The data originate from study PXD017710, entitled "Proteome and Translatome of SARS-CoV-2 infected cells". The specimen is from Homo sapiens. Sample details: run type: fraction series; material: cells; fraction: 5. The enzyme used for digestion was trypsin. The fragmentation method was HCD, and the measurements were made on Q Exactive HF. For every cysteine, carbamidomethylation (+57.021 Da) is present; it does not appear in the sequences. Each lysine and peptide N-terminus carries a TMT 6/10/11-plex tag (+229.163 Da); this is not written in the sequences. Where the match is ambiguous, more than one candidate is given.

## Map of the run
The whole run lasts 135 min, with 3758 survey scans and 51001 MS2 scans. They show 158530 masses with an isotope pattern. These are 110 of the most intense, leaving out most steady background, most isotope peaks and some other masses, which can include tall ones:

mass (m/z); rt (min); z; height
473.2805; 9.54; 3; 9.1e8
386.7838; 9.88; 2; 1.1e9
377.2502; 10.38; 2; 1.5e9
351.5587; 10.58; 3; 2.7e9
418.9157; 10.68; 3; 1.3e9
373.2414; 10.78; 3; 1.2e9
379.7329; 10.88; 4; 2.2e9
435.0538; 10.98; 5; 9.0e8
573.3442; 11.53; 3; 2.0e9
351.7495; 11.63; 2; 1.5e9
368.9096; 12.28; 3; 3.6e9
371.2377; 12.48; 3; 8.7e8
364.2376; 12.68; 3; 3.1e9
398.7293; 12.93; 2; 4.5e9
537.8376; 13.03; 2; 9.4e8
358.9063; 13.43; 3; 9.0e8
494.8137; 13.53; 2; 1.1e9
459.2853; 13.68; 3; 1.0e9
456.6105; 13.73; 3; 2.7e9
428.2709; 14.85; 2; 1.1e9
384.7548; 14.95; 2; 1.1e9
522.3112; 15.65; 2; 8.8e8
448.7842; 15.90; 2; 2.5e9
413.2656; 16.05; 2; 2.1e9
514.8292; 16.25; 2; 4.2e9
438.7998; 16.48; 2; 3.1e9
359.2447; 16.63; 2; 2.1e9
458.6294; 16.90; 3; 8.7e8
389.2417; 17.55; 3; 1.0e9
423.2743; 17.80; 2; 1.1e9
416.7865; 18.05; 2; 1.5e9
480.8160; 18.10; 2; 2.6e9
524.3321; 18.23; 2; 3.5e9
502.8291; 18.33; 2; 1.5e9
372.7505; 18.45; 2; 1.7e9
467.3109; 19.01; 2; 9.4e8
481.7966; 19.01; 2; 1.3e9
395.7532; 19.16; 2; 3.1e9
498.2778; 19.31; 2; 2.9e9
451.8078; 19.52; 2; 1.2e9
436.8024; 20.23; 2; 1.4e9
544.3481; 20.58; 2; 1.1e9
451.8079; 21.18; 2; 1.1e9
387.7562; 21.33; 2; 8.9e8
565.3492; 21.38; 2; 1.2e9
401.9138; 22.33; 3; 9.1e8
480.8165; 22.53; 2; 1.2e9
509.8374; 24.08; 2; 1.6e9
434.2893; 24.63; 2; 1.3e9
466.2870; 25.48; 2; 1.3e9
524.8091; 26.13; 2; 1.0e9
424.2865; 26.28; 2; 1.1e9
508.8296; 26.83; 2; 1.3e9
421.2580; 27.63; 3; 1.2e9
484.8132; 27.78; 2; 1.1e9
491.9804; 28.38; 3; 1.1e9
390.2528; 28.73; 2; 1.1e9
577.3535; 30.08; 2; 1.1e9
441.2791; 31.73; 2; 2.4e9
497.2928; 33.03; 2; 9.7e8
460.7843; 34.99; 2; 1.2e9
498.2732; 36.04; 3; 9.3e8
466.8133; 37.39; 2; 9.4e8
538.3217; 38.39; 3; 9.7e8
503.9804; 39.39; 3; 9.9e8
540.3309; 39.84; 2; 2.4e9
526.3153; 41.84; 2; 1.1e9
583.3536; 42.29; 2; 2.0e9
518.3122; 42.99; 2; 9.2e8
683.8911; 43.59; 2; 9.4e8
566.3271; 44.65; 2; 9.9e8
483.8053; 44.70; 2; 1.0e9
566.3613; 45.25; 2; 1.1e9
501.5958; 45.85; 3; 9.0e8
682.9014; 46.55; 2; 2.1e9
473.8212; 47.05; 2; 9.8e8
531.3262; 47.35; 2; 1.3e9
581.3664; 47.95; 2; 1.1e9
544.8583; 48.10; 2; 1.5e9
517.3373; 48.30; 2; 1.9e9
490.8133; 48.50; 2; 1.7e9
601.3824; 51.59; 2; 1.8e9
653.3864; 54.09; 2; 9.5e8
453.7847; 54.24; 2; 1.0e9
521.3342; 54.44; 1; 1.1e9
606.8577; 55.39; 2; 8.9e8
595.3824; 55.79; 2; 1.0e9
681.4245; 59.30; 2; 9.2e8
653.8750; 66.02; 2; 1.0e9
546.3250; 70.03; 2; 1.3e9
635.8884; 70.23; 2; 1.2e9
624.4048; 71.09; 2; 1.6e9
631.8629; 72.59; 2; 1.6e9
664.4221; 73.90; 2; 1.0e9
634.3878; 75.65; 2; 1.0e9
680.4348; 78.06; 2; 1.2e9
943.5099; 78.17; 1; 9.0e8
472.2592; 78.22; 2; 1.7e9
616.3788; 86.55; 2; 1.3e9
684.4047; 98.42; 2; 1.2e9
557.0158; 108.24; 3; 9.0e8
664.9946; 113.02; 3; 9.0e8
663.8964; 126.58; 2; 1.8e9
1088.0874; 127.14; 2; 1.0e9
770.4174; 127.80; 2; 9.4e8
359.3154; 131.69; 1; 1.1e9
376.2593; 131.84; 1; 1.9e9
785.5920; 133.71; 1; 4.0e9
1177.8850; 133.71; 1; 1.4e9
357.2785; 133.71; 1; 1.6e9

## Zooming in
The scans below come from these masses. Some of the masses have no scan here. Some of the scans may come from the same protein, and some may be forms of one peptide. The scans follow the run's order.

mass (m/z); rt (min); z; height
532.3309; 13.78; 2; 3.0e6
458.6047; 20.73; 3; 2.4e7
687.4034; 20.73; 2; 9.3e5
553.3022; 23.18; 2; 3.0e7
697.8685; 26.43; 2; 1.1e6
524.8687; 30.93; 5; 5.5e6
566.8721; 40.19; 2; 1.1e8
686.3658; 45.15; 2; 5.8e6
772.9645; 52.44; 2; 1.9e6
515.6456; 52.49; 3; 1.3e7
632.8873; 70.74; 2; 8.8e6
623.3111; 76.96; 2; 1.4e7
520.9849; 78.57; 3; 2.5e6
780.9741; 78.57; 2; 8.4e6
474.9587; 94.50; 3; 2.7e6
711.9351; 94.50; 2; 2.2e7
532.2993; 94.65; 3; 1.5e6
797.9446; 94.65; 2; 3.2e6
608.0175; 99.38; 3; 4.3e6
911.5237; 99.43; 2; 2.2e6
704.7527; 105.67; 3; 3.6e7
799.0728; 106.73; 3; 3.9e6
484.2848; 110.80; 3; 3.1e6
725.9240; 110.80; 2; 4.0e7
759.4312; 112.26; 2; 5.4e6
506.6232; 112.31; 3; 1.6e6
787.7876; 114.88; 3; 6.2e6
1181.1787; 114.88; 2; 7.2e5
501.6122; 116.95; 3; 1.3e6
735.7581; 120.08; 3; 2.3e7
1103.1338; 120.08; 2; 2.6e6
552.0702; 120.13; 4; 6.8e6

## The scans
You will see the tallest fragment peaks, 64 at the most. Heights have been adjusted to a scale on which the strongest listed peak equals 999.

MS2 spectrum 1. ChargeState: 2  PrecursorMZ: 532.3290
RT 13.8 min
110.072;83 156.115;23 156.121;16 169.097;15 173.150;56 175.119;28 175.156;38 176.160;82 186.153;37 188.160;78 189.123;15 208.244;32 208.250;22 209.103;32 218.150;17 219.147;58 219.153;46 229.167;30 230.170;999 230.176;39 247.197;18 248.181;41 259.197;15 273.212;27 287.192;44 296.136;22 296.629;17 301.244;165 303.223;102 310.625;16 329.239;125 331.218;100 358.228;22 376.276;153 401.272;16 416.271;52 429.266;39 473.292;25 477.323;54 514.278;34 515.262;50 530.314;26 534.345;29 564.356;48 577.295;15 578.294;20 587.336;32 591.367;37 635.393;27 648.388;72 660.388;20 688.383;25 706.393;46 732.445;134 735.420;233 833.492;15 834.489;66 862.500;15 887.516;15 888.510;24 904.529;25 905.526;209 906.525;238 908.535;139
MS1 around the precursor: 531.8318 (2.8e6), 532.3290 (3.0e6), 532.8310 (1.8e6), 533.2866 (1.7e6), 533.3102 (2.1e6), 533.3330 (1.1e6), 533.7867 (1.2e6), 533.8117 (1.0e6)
Annotation: intact tag = 230.170, y6+ = 735.420, a1+ = 301.244, y1+ = 376.276, b1+ = 329.239, y5+ = 648.388, y2+ = 477.323, b2+ = 416.271, y4+ = 591.367, b5+ = 587.336, y3+ = 534.345, b4+ = 530.314, b6+ = 688.383, b3+ = 473.292, a6+ = 660.388
Candidate: VSGGGTK
Estimated confidence: 99%
Source protein: Unconventional myosin-Ie (MYO1E, Q12965)

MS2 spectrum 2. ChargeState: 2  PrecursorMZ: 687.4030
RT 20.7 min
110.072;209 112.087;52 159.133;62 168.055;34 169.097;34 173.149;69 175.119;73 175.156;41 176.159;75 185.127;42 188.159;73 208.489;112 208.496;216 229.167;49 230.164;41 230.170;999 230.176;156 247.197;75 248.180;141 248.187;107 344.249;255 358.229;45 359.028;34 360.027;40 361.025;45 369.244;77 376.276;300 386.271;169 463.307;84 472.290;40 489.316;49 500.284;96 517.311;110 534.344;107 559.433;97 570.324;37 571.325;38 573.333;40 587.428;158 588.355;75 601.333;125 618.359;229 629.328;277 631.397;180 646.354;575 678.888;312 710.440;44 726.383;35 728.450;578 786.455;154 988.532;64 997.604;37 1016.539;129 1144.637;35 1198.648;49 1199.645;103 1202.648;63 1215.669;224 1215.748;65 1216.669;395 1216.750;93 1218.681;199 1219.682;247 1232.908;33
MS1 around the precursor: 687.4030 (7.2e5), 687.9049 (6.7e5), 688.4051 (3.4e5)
Annotation: intact tag = 230.170, y5+ = 728.450, b3+ = 646.354, precursor-NH3++ = 678.888, y1+ = 376.276, b3-NH3+ = 629.328, a3+ = 618.359, y4+ = 631.397, b1+ = 386.271, b2+ = 517.311, y3+ = 534.344, b2-NH3+ = 500.284, y2+ = 463.307, y7+ = 988.532, immonium R-NH3 = 112.087, a2+ = 489.316, y5-H2O+ = 710.440, b4-NH3+ = 726.383
Candidate: RMEPPASK
Estimated confidence: 99%
Source protein: Septin-9 (SEPTIN9, Q9UHD8)

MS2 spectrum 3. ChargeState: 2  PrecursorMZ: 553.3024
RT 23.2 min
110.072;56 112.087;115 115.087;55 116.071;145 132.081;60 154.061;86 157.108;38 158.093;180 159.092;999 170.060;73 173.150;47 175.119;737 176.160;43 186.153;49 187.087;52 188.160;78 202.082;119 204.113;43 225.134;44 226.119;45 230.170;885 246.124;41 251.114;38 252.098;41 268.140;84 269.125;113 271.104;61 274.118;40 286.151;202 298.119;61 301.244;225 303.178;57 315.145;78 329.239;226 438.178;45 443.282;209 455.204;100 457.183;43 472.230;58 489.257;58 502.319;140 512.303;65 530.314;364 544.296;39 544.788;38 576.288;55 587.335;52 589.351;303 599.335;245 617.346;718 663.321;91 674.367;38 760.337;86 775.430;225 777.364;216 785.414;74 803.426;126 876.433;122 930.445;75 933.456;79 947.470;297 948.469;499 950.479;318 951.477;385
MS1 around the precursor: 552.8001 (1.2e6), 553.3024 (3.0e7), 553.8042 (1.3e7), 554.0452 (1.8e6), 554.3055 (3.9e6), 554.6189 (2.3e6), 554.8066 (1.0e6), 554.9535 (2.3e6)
Annotation: immonium W = 159.092, intact tag = 230.170, y1+ = 175.119, b4+ = 617.346, b3+ = 530.314, a4+ = 589.351, b4-H2O+ = 599.335, b1+ = 329.239, a1+ = 301.244, a5+ = 775.430, y6+ = 777.364, b2+ = 443.282, y2-NH3+ = 286.151, y1-NH3+ = 158.093, a3+ = 502.319, b5+ = 803.426, int. NS = 202.082, immonium R-NH3 = 112.087, y5+ = 663.321, y6-NH3+ = 760.337, int. WQ = 315.145, b5-H2O+ = 785.414, b3-H2O+ = 512.303, y3-NH3+ = 472.230, y3+ = 489.257, y2+ = 303.178, y4+ = 576.288, int. SW-CO = 246.124, int. SW = 274.118, precursor-H2O++ = 544.296, precursor-NH3++ = 544.788, y1-H2O+ = 157.108
Candidate: VNSSWQR
Estimated confidence: 99%
Source protein: Pyridoxal phosphate homeostasis protein (PLPBP, O94903)

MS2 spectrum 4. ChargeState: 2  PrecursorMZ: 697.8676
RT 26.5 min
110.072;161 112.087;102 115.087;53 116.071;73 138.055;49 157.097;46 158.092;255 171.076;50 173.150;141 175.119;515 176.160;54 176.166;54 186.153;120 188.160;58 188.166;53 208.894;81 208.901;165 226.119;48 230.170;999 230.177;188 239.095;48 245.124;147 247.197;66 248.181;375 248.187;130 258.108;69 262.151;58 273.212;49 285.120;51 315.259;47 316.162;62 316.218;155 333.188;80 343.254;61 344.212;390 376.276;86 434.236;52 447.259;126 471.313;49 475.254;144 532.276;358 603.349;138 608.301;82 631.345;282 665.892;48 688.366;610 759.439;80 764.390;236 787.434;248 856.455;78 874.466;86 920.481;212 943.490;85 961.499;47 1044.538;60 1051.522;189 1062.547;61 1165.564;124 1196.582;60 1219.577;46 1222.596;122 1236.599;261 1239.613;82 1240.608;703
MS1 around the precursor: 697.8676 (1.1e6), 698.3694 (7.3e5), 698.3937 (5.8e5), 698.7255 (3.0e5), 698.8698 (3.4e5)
Annotation: intact tag = 230.170, b5+ = 688.366, y1+ = 175.119, b1+ = 344.212, b3+ = 532.276, b4+ = 631.345, y1-NH3+ = 158.092, b6+ = 787.434, y8+ = 764.390, y10+ = 920.481, y11+ = 1051.522, a1+ = 316.218, y2-NH3+ = 245.124, b2+ = 475.254, a4+ = 603.349, a2+ = 447.259, immonium R-NH3 = 112.087, b7+ = 874.466, b8-H2O+ = 943.490, y6+ = 608.301, y3+ = 333.188, a6+ = 759.439, b7-H2O+ = 856.455, y3-NH3+ = 316.162, b9+ = 1062.547, b9-H2O+ = 1044.538, y2+ = 262.151, y4+ = 434.236, b8+ = 961.499, int. GV = 157.097
Candidate: NMGVGVSSTASR
Estimated confidence: 99%
Source protein: Organic cation/carnitine transporter 2 (SLC22A5, O76082)

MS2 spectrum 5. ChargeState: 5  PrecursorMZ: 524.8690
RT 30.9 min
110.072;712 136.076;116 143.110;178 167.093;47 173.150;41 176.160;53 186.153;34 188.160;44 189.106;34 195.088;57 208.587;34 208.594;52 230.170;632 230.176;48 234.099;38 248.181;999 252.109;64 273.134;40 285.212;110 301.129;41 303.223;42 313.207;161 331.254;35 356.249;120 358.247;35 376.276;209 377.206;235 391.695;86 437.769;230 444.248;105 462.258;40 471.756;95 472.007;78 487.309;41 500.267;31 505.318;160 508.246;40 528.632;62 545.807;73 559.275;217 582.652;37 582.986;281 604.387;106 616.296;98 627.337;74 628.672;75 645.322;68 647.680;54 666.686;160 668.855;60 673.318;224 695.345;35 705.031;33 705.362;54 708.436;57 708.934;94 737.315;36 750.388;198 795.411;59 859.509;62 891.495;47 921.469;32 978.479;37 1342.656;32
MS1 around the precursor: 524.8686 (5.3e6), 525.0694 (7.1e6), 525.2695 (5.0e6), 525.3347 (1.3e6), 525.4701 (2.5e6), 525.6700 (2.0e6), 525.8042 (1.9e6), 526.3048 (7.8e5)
Annotation: -
Candidate: unknown

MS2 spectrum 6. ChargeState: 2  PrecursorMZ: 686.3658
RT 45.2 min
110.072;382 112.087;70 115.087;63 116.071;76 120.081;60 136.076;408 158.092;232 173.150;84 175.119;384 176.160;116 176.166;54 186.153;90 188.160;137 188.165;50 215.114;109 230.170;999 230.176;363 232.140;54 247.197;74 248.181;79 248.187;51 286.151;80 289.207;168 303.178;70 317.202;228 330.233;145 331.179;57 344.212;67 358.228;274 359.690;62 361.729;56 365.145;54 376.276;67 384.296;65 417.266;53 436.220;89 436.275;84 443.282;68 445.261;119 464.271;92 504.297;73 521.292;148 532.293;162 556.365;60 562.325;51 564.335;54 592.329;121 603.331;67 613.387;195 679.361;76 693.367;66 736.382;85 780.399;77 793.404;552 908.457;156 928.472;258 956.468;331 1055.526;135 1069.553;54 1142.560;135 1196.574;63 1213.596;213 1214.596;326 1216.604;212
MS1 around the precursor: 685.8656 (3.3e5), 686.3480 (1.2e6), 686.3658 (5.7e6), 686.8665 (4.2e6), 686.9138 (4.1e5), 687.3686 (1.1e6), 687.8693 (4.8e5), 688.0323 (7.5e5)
Annotation: intact tag = 230.170, b7+ = 793.404, immonium Y = 136.076, y1+ = 175.119, b8+ = 956.468, a8+ = 928.472, y1-NH3+ = 158.092, b1+ = 317.202, a1+ = 289.207, y10+ = 908.457, b3+ = 521.292, y11+ = 1055.526, b4+ = 592.329, y2-NH3+ = 215.114, b2+ = 464.271, b6+ = 736.382, a2+ = 436.275, y3-NH3+ = 286.151, y8+ = 780.399, b5+ = 679.361, y3+ = 303.178, immonium R-NH3 = 112.087, y7+ = 693.367, immonium F = 120.081, a4+ = 564.335, int. SGGY = 365.145, y2+ = 232.140, b9+ = 1069.553
Candidate: SFGASGGYIAGR
Estimated confidence: 99%
Source protein: Serine palmitoyltransferase 3 (SPTLC3, Q9NUV7)

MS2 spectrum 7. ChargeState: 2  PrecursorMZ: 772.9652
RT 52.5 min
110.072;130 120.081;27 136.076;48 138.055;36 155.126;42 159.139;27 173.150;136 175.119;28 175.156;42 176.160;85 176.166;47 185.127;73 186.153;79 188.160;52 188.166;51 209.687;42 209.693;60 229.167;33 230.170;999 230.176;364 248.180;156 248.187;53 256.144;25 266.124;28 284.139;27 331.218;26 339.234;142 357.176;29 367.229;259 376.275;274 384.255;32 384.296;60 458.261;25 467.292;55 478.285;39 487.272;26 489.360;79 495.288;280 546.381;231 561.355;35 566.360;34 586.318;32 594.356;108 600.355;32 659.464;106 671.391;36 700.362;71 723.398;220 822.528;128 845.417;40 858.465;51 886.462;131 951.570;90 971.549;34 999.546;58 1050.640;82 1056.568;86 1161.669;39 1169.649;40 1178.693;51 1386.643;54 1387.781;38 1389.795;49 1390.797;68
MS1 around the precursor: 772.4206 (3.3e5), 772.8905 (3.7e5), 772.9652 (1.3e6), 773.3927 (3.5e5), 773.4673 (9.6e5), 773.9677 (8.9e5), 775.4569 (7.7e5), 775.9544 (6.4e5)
Annotation: intact tag = 230.170, b2+ = 495.288, y1+ = 376.275, b1+ = 367.229, y3+ = 546.381, b4+ = 723.398, a1+ = 339.234, b5+ = 886.462, immonium H = 110.072, y5+ = 822.528, b3+ = 594.356, y4+ = 659.464, y6+ = 951.570, b7+ = 1056.568, y7+ = 1050.640, y2+ = 489.360, b6+ = 999.546, a2+ = 467.292, a5+ = 858.465, y8+ = 1178.693, immonium Y = 136.076, b8+ = 1169.649, y8-NH3+ = 1161.669, a3+ = 566.360, a6+ = 971.549, int. QVE = 357.176
Candidate: HQVEYLGLK
Estimated confidence: 99%
Source protein: Unconventional myosin-Ie (MYO1E, Q12965) (or a close relative)

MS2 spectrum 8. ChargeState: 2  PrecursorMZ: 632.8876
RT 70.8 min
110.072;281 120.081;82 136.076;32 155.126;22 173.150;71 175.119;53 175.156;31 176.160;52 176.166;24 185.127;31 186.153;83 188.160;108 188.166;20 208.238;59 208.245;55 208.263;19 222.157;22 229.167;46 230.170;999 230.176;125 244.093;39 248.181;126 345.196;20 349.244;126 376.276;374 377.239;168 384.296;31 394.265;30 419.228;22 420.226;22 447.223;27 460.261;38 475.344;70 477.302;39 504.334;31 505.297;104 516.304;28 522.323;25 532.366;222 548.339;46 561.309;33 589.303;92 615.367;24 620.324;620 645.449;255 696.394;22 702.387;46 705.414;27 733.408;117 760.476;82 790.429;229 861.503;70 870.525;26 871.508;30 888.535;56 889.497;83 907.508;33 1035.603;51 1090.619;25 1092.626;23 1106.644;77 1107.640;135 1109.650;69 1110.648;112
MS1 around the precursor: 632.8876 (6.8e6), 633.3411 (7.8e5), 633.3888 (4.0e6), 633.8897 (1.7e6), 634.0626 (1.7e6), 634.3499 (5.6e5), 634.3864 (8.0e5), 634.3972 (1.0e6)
Annotation: intact tag = 230.170, b3+ = 620.324, y1+ = 376.276, y4+ = 645.449, b5+ = 790.429, y3+ = 532.366, b1+ = 377.239, a1+ = 349.244, b4+ = 733.408, b2+ = 505.297, b6+ = 889.497, immonium F = 120.081, y5+ = 760.476, y2+ = 475.344, a6+ = 861.503, y6+ = 888.535, a2+ = 477.302, int. QD = 244.093, y6-NH3+ = 871.508, a4+ = 705.414, y6-H2O+ = 870.525
Candidate: FQDLGVK
Estimated confidence: 99%
Source protein: Septin-9 (SEPTIN9, Q9UHD8)

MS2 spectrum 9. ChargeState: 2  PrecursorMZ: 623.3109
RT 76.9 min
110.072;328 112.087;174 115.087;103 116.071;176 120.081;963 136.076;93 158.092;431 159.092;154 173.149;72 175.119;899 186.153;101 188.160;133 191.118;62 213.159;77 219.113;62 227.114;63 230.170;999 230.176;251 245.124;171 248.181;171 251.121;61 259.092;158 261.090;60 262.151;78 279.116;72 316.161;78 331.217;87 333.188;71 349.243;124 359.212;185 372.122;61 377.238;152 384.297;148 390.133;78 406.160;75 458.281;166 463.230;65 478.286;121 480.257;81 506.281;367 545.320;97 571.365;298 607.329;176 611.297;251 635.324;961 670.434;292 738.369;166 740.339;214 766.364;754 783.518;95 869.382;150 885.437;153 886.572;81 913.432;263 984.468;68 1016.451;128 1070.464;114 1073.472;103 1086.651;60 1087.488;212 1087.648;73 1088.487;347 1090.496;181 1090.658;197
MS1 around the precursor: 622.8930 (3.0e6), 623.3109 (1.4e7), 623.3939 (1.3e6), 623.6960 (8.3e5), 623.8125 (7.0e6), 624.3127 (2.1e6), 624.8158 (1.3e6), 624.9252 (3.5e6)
Annotation: intact tag = 230.170, immonium F = 120.081, b3+ = 635.324, y1+ = 175.119, b4+ = 766.364, y1-NH3+ = 158.092, b2+ = 506.281, b5+ = 913.432, y5+ = 611.297, y6+ = 740.339, a3+ = 607.329, immonium R-NH3 = 112.087, y2-NH3+ = 245.124, a4+ = 738.369, int. EE = 259.092, a5+ = 885.437, b1+ = 377.238, y7+ = 869.382, a1+ = 349.243, a2+ = 478.286, y4+ = 480.257, y3-NH3+ = 316.161, int. EEM = 390.133, y2+ = 262.151, int. MF = 279.116, y3+ = 333.188, b6+ = 984.468, y4-NH3+ = 463.230, int. FA = 219.113, int. FA-CO = 191.118, int. EEM-H2O = 372.122, int. MF-CO = 251.121, int. EM = 261.090
Candidate: FEEMFASR
Estimated confidence: 99%
Source protein: RNA guanine-N7 methyltransferase activating subunit (RAMAC, Q9BTL3) (or a close relative)

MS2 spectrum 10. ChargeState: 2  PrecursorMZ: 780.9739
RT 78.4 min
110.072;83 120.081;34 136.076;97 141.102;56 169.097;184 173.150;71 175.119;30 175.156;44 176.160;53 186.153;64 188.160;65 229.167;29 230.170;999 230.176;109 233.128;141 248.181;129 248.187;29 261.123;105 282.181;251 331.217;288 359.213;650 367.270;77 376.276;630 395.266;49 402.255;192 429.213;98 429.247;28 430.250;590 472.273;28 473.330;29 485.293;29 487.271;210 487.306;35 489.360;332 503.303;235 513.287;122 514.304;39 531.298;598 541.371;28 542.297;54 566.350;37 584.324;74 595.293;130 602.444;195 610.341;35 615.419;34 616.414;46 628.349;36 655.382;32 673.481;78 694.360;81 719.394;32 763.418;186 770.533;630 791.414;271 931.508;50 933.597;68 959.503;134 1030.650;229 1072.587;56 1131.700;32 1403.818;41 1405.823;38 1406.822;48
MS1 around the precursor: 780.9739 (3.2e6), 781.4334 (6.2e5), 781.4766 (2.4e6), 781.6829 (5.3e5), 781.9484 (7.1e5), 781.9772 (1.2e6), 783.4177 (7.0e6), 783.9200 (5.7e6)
Annotation: intact tag = 230.170, b1+ = 359.213, y1+ = 376.276, y5+ = 770.533, b3+ = 531.298, b2+ = 430.250, y2+ = 489.360, a1+ = 331.217, b5+ = 791.414, int. PAL = 282.181, a3+ = 503.303, y7+ = 1030.650, y3+ = 602.444, a2+ = 402.255, a5+ = 763.418, int. PA = 169.097, int. PY-CO = 233.128, b7+ = 959.503, b3-H2O+ = 513.287, int. PY = 261.123, int. PYPA = 429.213, immonium Y = 136.076, y4+ = 673.481, y6+ = 933.597, int. PA-CO = 141.102, b8+ = 1072.587, int. PYPAL = 542.297, a7+ = 931.508, int. PALI = 395.266, y8++ = 566.350, b4+ = 628.349, b4-H2O+ = 610.341, int. PYPALI = 655.382, y8+ = 1131.700
Candidate: EATPYPALIK
Estimated confidence: 99%
Source protein: Insulin-degrading enzyme (IDE, P14735)

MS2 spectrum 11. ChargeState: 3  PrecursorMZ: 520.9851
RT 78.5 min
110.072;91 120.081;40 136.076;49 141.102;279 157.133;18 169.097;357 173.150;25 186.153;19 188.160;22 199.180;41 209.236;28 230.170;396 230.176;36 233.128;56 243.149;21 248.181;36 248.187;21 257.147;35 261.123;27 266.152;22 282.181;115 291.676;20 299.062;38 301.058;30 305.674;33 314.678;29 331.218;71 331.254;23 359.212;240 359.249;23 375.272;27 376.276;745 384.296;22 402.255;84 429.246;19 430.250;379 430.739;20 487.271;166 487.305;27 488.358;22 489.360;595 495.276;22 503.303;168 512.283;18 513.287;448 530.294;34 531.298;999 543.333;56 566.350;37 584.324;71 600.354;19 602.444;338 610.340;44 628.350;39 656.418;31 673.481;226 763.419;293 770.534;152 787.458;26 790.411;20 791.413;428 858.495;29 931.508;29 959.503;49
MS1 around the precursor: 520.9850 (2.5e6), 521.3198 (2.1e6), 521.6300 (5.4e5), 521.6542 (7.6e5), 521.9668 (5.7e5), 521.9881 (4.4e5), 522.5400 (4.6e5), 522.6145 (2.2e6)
Same neutral mass as scan 10, at another charge and at about the same time. Shared peaks include scan 10's b5+, b7+, y1+, y2+, y3+, y4+, y5+ and y8++.
Annotation: b3+ = 531.298, y1+ = 376.276, y2+ = 489.360, b3-H2O+ = 513.287, b5+ = 791.413, intact tag = 230.170, b2+ = 430.250, int. PA = 169.097, y3+ = 602.444, a5+ = 763.419, int. PA-CO = 141.102, b1+ = 359.212, y4+ = 673.481, a3+ = 503.303, y5+ = 770.534, int. PAL = 282.181, a2+ = 402.255, a1+ = 331.218, int. PY-CO = 233.128, immonium Y = 136.076, b7+ = 959.503, b4-H2O+ = 610.340, b4+ = 628.350, y8++ = 566.350, a7+ = 931.508, int. PY = 261.123, y1-NH3+ = 359.249, a4+ = 600.354
Candidate: EATPYPALIK
Estimated confidence: 99%
Source protein: Insulin-degrading enzyme (IDE, P14735)

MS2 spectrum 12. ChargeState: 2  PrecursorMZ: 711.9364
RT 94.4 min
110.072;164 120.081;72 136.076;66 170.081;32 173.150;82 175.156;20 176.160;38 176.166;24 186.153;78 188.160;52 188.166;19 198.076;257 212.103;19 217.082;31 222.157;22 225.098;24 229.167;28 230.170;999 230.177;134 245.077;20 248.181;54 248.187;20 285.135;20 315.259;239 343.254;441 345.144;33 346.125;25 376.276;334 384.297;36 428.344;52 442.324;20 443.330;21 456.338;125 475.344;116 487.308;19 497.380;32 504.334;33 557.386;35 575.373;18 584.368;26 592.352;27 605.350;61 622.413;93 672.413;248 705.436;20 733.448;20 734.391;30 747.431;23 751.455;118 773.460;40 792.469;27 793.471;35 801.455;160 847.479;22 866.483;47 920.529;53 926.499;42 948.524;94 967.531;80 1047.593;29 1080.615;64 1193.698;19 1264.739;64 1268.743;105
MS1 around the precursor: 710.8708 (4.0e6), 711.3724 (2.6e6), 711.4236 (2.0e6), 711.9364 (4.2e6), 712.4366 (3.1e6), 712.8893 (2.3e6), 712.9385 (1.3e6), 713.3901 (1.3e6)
Annotation: intact tag = 230.170, b1+ = 343.254, y1+ = 376.276, b4+ = 672.413, a1+ = 315.259, b5+ = 801.455, b2+ = 456.338, y4+ = 751.455, y2+ = 475.344, b6+ = 948.524, y3+ = 622.413, y6+ = 967.531, immonium F = 120.081, y7+ = 1080.615, a6+ = 920.529, a2+ = 428.344, y5+ = 866.483, a5+ = 773.460, b3+ = 557.386, int. TD = 217.082, b7+ = 1047.593, int. TDE = 346.125, int. DE = 245.077, y4-H2O+ = 733.448
Candidate: LITDEFVK
Estimated confidence: 99%
Source protein: Melanoma-associated antigen D2 (MAGED2, Q9UNF1) (or a close relative)

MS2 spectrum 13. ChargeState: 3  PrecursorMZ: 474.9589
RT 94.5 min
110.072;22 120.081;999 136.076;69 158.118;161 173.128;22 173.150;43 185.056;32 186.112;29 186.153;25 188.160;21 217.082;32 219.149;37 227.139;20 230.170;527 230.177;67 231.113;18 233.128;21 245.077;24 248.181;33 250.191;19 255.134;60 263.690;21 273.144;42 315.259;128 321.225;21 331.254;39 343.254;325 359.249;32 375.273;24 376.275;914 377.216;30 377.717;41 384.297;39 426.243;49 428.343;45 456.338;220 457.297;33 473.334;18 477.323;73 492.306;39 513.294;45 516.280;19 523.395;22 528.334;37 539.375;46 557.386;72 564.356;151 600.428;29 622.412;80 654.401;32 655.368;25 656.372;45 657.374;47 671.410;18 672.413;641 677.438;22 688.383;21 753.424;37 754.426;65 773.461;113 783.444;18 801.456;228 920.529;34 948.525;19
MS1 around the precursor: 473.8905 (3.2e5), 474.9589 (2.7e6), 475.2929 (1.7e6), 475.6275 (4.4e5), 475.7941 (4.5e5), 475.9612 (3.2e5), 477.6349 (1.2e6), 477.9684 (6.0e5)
The same neutral mass as scan 12, in a different charge state and at about the same time. Shared peaks include scan 12's b1+, b2+, b3+, b4+, b5+, b6+, y1+ and y3+.
Annotation: immonium F = 120.081, y1+ = 376.275, b4+ = 672.413, intact tag = 230.170, b1+ = 343.254, b5+ = 801.456, b2+ = 456.338, a1+ = 315.259, a5+ = 773.461, y3+ = 622.412, b3+ = 557.386, b3-H2O+ = 539.375, a2+ = 428.343, a6+ = 920.529, int. TD = 217.082, b4-H2O+ = 654.401, y1-NH3+ = 359.249, int. DE = 245.077, b6+ = 948.525, b5-H2O+ = 783.444
Candidate: LITDEFVK
Estimated confidence: 99%
Source protein: Melanoma-associated antigen D2 (MAGED2, Q9UNF1) (or a close relative)

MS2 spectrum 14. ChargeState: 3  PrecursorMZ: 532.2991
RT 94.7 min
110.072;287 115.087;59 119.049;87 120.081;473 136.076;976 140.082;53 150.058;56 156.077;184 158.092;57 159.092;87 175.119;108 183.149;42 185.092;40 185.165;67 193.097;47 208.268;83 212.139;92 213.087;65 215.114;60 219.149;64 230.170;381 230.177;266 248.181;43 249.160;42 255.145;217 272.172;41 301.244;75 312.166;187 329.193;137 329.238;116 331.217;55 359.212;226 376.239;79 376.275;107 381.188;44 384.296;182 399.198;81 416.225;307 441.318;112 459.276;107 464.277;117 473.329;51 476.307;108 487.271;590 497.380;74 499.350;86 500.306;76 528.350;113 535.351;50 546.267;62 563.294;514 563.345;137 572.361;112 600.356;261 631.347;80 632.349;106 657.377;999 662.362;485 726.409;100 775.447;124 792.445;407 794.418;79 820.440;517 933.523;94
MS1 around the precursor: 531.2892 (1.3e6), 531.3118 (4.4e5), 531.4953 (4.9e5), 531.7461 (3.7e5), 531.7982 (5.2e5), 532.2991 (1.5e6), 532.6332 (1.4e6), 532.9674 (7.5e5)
Annotation: b4+ = 657.377, immonium Y = 136.076, b2+ = 487.271, b5+ = 820.440, y5+ = 563.294, y6+ = 662.362, immonium F = 120.081, a5+ = 792.445, intact tag = 230.170, y4+ = 416.225, b3+ = 600.356, b1+ = 359.212, y2-NH3+ = 255.145, y3-NH3+ = 312.166, y3+ = 329.193, y7+ = 775.447, a3+ = 572.361, y1+ = 175.119, a2+ = 459.276, b6+ = 933.523, y4-NH3+ = 399.198, y5-NH3+ = 546.267, y1-NH3+ = 158.092, a1+ = 331.217, y2+ = 272.172
Candidate: EQLGYIVFSGPR
Estimated confidence: 99%
Source protein: Insulin-degrading enzyme (IDE, P14735)

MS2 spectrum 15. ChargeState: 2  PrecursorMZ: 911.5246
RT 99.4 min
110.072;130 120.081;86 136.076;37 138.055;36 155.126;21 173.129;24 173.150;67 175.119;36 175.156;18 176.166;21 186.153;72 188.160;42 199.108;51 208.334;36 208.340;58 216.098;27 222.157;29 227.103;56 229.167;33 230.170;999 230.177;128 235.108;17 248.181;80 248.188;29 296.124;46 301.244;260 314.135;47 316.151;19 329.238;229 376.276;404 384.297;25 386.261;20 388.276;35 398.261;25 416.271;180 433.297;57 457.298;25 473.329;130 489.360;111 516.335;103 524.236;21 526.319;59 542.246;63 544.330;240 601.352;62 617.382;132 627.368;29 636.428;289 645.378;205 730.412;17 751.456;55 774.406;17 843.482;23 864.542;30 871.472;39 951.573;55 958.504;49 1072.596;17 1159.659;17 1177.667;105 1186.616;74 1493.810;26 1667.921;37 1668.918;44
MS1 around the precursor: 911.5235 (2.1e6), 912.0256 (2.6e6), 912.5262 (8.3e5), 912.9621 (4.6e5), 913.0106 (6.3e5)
Annotation: intact tag = 230.170, y1+ = 376.276, y3+ = 636.428, a1+ = 301.244, b3+ = 544.330, b1+ = 329.238, b4+ = 645.378, b2+ = 416.271, a4+ = 617.382, y2+ = 489.360, y8+ = 1177.667, a3+ = 516.335, immonium F = 120.081, b9+ = 1186.616, int. PESLD = 542.246, b3-H2O+ = 526.319, int. PE = 227.103, y6+ = 951.573, y4+ = 751.456, int. TP = 199.108, b7+ = 958.504, int. PES = 314.135, int. PES-H2O = 296.124, b6+ = 871.472, a2+ = 388.276, y5+ = 864.542, b4-H2O+ = 627.368, int. SQ = 216.098, y11+ = 1493.810, b2-H2O+ = 398.261, a6+ = 843.482, int. SLD = 316.151, y8-H2O+ = 1159.659
Candidate: VSQTPESLDFLK
Estimated confidence: 99%
Source protein: Unconventional myosin-Ie (MYO1E, Q12965)

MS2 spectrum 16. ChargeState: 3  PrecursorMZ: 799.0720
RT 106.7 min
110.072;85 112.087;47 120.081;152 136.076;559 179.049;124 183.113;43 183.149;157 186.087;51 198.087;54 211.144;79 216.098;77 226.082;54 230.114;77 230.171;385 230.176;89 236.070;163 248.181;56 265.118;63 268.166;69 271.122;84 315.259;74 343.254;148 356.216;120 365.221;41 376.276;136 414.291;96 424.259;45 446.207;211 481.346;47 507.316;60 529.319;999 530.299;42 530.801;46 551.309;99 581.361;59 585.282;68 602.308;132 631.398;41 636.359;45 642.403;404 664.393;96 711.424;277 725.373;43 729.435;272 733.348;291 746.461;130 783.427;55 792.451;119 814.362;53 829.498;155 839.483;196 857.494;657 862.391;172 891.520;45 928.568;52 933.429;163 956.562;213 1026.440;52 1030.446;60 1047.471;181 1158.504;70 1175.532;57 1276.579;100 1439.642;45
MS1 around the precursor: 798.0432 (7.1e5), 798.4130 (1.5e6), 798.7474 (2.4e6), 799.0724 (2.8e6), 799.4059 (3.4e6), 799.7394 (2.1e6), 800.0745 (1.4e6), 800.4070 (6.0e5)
Annotation: b3+ = 529.319, b6+ = 857.494, immonium Y = 136.076, b4+ = 642.403, intact tag = 230.171, y6+ = 733.348, b5-H2O+ = 711.424, b5+ = 729.435, b7+ = 956.562, y4+ = 446.207, b6-H2O+ = 839.483, y9+ = 1047.471, y7+ = 862.391, y2+ = 236.070, y8+ = 933.429, int. PL-CO = 183.149, a6+ = 829.498, b1+ = 343.254, y5+ = 602.308, y1+ = 179.049, y11+ = 1276.579, b2+ = 414.291, int. PL = 211.144, int. TQ = 230.114, int. SQ = 216.098, a1+ = 315.259, y10-NH3+ = 1158.504, int. PLG = 268.166, y5-NH3+ = 585.282, int. YT = 265.118, y9-NH3+ = 1030.446, y10+ = 1175.532, int. SQ-H2O = 198.087, a7+ = 928.568, int. NA = 186.087, immonium R-NH3 = 112.087, y12+ = 1439.642
Candidate: IADISQVYTQNAEMRPLGC
Estimated confidence: 99%
Source protein: Proteasome subunit alpha type-6 (PSMA6, P60900)

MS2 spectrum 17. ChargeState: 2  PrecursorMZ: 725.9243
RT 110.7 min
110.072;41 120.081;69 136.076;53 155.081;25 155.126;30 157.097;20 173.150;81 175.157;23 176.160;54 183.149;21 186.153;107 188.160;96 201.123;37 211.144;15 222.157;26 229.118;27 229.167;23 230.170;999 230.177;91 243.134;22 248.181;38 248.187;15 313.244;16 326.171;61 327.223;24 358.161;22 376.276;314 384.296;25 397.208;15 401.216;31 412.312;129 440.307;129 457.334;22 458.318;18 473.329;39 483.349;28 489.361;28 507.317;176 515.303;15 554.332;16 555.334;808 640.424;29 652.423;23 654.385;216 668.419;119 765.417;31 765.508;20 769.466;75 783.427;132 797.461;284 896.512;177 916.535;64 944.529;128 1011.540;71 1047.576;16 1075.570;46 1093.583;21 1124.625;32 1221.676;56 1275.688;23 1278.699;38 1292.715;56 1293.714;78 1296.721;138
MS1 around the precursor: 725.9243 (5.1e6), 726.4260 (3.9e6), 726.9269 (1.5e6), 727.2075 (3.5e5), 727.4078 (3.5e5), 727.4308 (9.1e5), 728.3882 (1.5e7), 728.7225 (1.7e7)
Annotation: intact tag = 230.170, b3+ = 555.334, y1+ = 376.276, b5+ = 797.461, y3+ = 654.385, y5+ = 896.512, y2+ = 507.317, y4+ = 783.427, a2+ = 412.312, b2+ = 440.307, b6+ = 944.529, b4+ = 668.419, a5+ = 769.466, y6+ = 1011.540, immonium F = 120.081, a6+ = 916.535, b7+ = 1075.570, int. LD-CO = 201.123, y7+ = 1124.625, y4-H2O+ = 765.417, a4+ = 640.424, int. LD = 229.118, b1+ = 327.223, int. IE = 243.134, int. DIE = 358.161, a7+ = 1047.576
Candidate: PLDIEFMK
Estimated confidence: 65%
Runners-up: PLDLEFMK (30%)
These differ only by I and L, which have the same mass.
Source protein: Septin-9 (SEPTIN9, Q9UHD8) (or a close relative)

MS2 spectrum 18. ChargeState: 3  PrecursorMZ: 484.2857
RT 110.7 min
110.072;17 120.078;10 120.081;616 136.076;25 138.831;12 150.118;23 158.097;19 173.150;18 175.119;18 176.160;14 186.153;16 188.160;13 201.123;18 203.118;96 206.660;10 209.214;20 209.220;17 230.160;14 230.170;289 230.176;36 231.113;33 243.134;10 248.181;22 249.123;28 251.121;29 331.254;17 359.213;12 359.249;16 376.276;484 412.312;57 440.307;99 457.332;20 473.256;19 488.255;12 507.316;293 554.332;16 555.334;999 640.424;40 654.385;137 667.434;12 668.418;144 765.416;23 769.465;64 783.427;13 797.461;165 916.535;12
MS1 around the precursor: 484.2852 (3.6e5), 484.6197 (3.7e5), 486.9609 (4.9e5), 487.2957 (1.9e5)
Annotation: b3+ = 555.334, immonium F = 120.081, y1+ = 376.276, y2+ = 507.316, intact tag = 230.170, b5+ = 797.461, b4+ = 668.418, y3+ = 654.385, b2+ = 440.307, a5+ = 769.465, a2+ = 412.312, a4+ = 640.424, y4-H2O+ = 765.416, y1-NH3+ = 359.249, y4+ = 783.427, int. IE = 243.134
Candidate: PLDIEFMK
Estimated confidence: 65%
Runners-up: PLDLEFMK (30%)
These differ only by I and L, which have the same mass.
Source protein: Septin-9 (SEPTIN9, Q9UHD8) (or a close relative)

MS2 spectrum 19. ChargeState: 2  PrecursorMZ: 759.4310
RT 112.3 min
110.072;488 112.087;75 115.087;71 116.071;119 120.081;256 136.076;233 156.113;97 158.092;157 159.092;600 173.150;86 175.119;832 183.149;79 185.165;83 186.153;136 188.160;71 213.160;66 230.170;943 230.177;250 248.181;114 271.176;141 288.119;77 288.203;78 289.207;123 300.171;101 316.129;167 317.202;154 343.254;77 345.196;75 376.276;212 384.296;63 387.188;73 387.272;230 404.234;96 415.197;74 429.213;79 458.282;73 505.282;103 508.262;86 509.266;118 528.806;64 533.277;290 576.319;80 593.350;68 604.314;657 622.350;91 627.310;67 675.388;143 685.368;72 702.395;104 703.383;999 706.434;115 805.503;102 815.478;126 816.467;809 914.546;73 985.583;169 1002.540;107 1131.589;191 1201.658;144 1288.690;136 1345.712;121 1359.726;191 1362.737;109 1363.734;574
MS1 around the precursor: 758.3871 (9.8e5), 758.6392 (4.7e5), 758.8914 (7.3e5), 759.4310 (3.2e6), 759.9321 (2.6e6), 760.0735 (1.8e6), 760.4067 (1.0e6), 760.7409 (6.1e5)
Annotation: b5+ = 703.383, intact tag = 230.170, y1+ = 175.119, b6+ = 816.467, b4+ = 604.314, immonium W = 159.092, b3+ = 533.277, y3+ = 387.272, b8+ = 1131.589, y8+ = 985.583, int. WE = 316.129, y1-NH3+ = 158.092, b1+ = 317.202, y10+ = 1201.658, a5+ = 675.388, y2-NH3+ = 271.176, y6+ = 815.478, a1+ = 289.207, b7+ = 1002.540, y5+ = 702.395, a3+ = 505.282, int. IW = 300.171, b2+ = 404.234, int. VI-CO = 185.165, a4+ = 576.319, int. IWE = 429.213, y2+ = 288.203, int. SEA = 288.119, immonium R-NH3 = 112.087, int. WEV = 415.197, y7+ = 914.546, int. SEAV = 387.188, b5-H2O+ = 685.368, int. VI = 213.160
Candidate: SSEAVIWEVLR
Estimated confidence: 99%
Source protein: Melanoma-associated antigen D2 (MAGED2, Q9UNF1)

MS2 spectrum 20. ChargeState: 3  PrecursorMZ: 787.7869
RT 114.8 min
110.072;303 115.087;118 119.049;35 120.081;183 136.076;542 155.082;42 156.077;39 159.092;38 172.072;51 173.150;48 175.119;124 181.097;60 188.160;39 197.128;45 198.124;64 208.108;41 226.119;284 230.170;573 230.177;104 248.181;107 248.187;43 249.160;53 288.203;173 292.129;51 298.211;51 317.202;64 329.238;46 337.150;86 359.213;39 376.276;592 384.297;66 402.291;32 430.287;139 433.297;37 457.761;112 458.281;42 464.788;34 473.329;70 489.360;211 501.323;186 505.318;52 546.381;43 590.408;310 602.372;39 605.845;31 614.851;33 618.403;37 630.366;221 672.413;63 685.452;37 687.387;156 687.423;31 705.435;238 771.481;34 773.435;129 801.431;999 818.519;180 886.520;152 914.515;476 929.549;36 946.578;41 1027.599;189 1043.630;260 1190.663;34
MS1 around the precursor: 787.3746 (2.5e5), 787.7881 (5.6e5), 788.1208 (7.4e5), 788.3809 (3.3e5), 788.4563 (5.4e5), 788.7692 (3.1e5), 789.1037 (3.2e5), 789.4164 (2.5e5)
Annotation: b6+ = 801.431, y1+ = 376.276, intact tag = 230.170, immonium Y = 136.076, b7+ = 914.515, y3+ = 590.408, int. QP = 226.119, y7+ = 1043.630, y4+ = 705.435, b4+ = 630.366, y2+ = 489.360, b8+ = 1027.599, b3+ = 501.323, y5+ = 818.519, b5+ = 687.387, a7+ = 886.520, b2+ = 430.287, a6+ = 773.435, a3+ = 473.329, int. QP-CO = 198.124, b1+ = 317.202, int. GN = 172.072, int. YQ = 292.129, y6+ = 946.578, a4+ = 602.372, y6-NH3+ = 929.549, b9+ = 1190.663, y6-H2O++ = 464.788, a2+ = 402.291, y4-H2O+ = 687.423
Candidate: SLAEGNLLYQPQLDTLK
Estimated confidence: 99%
Source protein: Vacuolar protein sorting-associated protein 37B (VPS37B, Q9H9H4)

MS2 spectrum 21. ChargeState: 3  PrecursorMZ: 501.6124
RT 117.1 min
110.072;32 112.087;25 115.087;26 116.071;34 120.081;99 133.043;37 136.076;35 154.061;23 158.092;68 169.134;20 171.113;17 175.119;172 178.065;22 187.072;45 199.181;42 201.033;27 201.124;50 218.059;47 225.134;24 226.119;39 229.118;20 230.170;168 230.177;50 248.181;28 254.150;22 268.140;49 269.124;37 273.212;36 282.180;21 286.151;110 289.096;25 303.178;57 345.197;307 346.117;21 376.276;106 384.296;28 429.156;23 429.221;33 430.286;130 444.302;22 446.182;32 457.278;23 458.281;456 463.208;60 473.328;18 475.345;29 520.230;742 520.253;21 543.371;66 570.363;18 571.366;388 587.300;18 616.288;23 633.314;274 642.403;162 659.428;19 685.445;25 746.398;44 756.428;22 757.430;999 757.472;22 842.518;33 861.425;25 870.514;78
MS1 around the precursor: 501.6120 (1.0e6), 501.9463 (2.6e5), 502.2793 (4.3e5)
Annotation: b5+ = 757.430, y4+ = 520.230, b2+ = 458.281, b3+ = 571.366, b1+ = 345.197, y5+ = 633.314, y1+ = 175.119, intact tag = 230.170, b4+ = 642.403, a2+ = 430.286, y2-NH3+ = 286.151, b6+ = 870.514, y1-NH3+ = 158.092, a3+ = 543.371, y3+ = 463.208, y2+ = 303.178, int. DL-CO = 201.124, int. GC = 218.059, int. AD = 187.072, y6+ = 746.398, immonium C(cam) = 133.043, a6+ = 842.518, y3-NH3+ = 446.182, int. CQ = 289.096, immonium R-NH3 = 112.087, y7+ = 861.425, y5-NH3+ = 616.288, int. GCQ = 346.117, int. DL = 229.118, int. IG = 171.113
Candidate: DLLADLIGCQR
Estimated confidence: 99%
Source protein: Serine/threonine-protein kinase PRP4 homolog (PRP4K, Q13523)

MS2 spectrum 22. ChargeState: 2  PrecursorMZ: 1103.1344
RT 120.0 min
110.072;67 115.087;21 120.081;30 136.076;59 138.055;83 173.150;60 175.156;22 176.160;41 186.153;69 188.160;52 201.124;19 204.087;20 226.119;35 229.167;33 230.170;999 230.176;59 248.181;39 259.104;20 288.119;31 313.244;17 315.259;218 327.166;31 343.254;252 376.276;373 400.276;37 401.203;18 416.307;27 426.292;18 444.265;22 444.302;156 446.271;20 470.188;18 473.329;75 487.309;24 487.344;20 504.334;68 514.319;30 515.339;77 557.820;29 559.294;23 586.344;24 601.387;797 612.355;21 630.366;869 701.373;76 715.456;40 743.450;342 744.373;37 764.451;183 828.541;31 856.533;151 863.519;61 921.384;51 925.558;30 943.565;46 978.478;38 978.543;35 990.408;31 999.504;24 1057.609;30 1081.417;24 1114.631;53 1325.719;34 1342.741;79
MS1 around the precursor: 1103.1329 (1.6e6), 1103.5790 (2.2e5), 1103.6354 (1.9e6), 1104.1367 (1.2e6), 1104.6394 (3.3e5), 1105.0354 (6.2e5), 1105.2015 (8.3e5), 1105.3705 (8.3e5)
Annotation: intact tag = 230.170, b4+ = 630.366, y3+ = 601.387, y1+ = 376.276, b5+ = 743.450, b1+ = 343.254, a1+ = 315.259, y4+ = 764.451, b2+ = 444.302, b6+ = 856.533, b11+ = 1342.741, b3+ = 515.339, y2+ = 504.334, y5+ = 863.519, immonium Y = 136.076, b9+ = 1114.631, b7+ = 943.565, a5+ = 715.456, y6+ = 978.543, int. PQ = 226.119, b11-NH3+ = 1325.719, a6+ = 828.541, int. TAD = 288.119, b7-H2O+ = 925.558, b8+ = 1057.609, a2+ = 416.307, y2-NH3+ = 487.309, b4-H2O+ = 612.355, int. SNG = 259.104, a3+ = 487.344, int. LS = 201.124, int. TADL = 401.203, b2-H2O+ = 426.292
Candidate: ITADLLSNGIDVYPQK
Estimated confidence: 99%
Source protein: Septin-9 (SEPTIN9, Q9UHD8)

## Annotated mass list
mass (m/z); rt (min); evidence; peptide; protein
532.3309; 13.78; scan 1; VSGGGTK; MYO1E
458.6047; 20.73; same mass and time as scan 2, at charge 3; RMEPPASK; SEPTIN9
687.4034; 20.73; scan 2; RMEPPASK; SEPTIN9
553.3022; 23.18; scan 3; VNSSWQR; PLPBP
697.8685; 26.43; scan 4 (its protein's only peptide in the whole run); NMGVGVSSTASR; SLC22A5 (rests on one peptide)
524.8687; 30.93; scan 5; not assigned; -
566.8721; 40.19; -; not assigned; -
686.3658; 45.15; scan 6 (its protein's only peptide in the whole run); SFGASGGYIAGR; SPTLC3 (rests on one peptide)
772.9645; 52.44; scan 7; HQVEYLGLK; MYO1E (or a close relative)
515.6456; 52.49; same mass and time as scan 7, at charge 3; HQVEYLGLK; MYO1E (or a close relative)
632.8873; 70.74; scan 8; FQDLGVK; SEPTIN9
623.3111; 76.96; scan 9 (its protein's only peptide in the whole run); FEEMFASR; RAMAC (or a close relative) (rests on one peptide)
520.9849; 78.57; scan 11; EATPYPALIK; IDE
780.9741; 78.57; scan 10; EATPYPALIK; IDE
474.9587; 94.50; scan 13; LITDEFVK; MAGED2 (or a close relative)
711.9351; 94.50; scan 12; LITDEFVK; MAGED2 (or a close relative)
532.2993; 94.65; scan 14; EQLGYIVFSGPR; IDE
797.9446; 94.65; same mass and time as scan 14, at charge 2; EQLGYIVFSGPR; IDE
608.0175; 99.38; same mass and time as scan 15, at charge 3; VSQTPESLDFLK; MYO1E
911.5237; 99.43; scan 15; VSQTPESLDFLK; MYO1E
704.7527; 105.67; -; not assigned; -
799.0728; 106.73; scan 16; IADISQVYTQNAEMRPLGC; PSMA6
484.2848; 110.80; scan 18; PLDIEFMK (I or L uncertain); SEPTIN9 (or a close relative)
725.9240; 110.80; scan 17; PLDIEFMK (I or L uncertain); SEPTIN9 (or a close relative)
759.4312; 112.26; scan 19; SSEAVIWEVLR; MAGED2
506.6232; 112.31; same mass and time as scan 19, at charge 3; SSEAVIWEVLR; MAGED2
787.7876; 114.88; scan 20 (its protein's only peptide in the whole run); SLAEGNLLYQPQLDTLK; VPS37B (rests on one peptide)
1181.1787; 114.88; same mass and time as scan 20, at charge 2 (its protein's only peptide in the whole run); SLAEGNLLYQPQLDTLK; VPS37B (rests on one peptide)
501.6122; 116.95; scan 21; DLLADLIGCQR; PRP4K
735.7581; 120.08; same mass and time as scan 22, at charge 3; ITADLLSNGIDVYPQK; SEPTIN9
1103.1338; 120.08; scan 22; ITADLLSNGIDVYPQK; SEPTIN9
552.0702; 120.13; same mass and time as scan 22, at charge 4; ITADLLSNGIDVYPQK; SEPTIN9

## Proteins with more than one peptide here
- Scans 1, 7 and 15: 3 peptides of Unconventional myosin-Ie (MYO1E, Q12965). These scans cover residues 132-138, 605-613 and 1008-1019 of its 1108 residues. 1 of the peptides could also come from a close relative.
- Scans 2, 8, 17, 18 and 22: 4 peptides of Septin-9 (SEPTIN9, Q9UHD8). These scans cover residues 63-69, 164-171, 424-431 and 461-476 of its 586 residues. 1 of the peptides could also come from a close relative.
- Scans 10, 11 and 14: 2 peptides of Insulin-degrading enzyme (IDE, P14735). These scans cover residues 543-552 and 827-838 of its 1019 residues.
- Scans 12, 13 and 19: 2 peptides of Melanoma-associated antigen D2 (MAGED2, Q9UNF1). These scans cover residues 386-396 and 415-422 of its 606 residues. 1 of the peptides could also come from a close relative.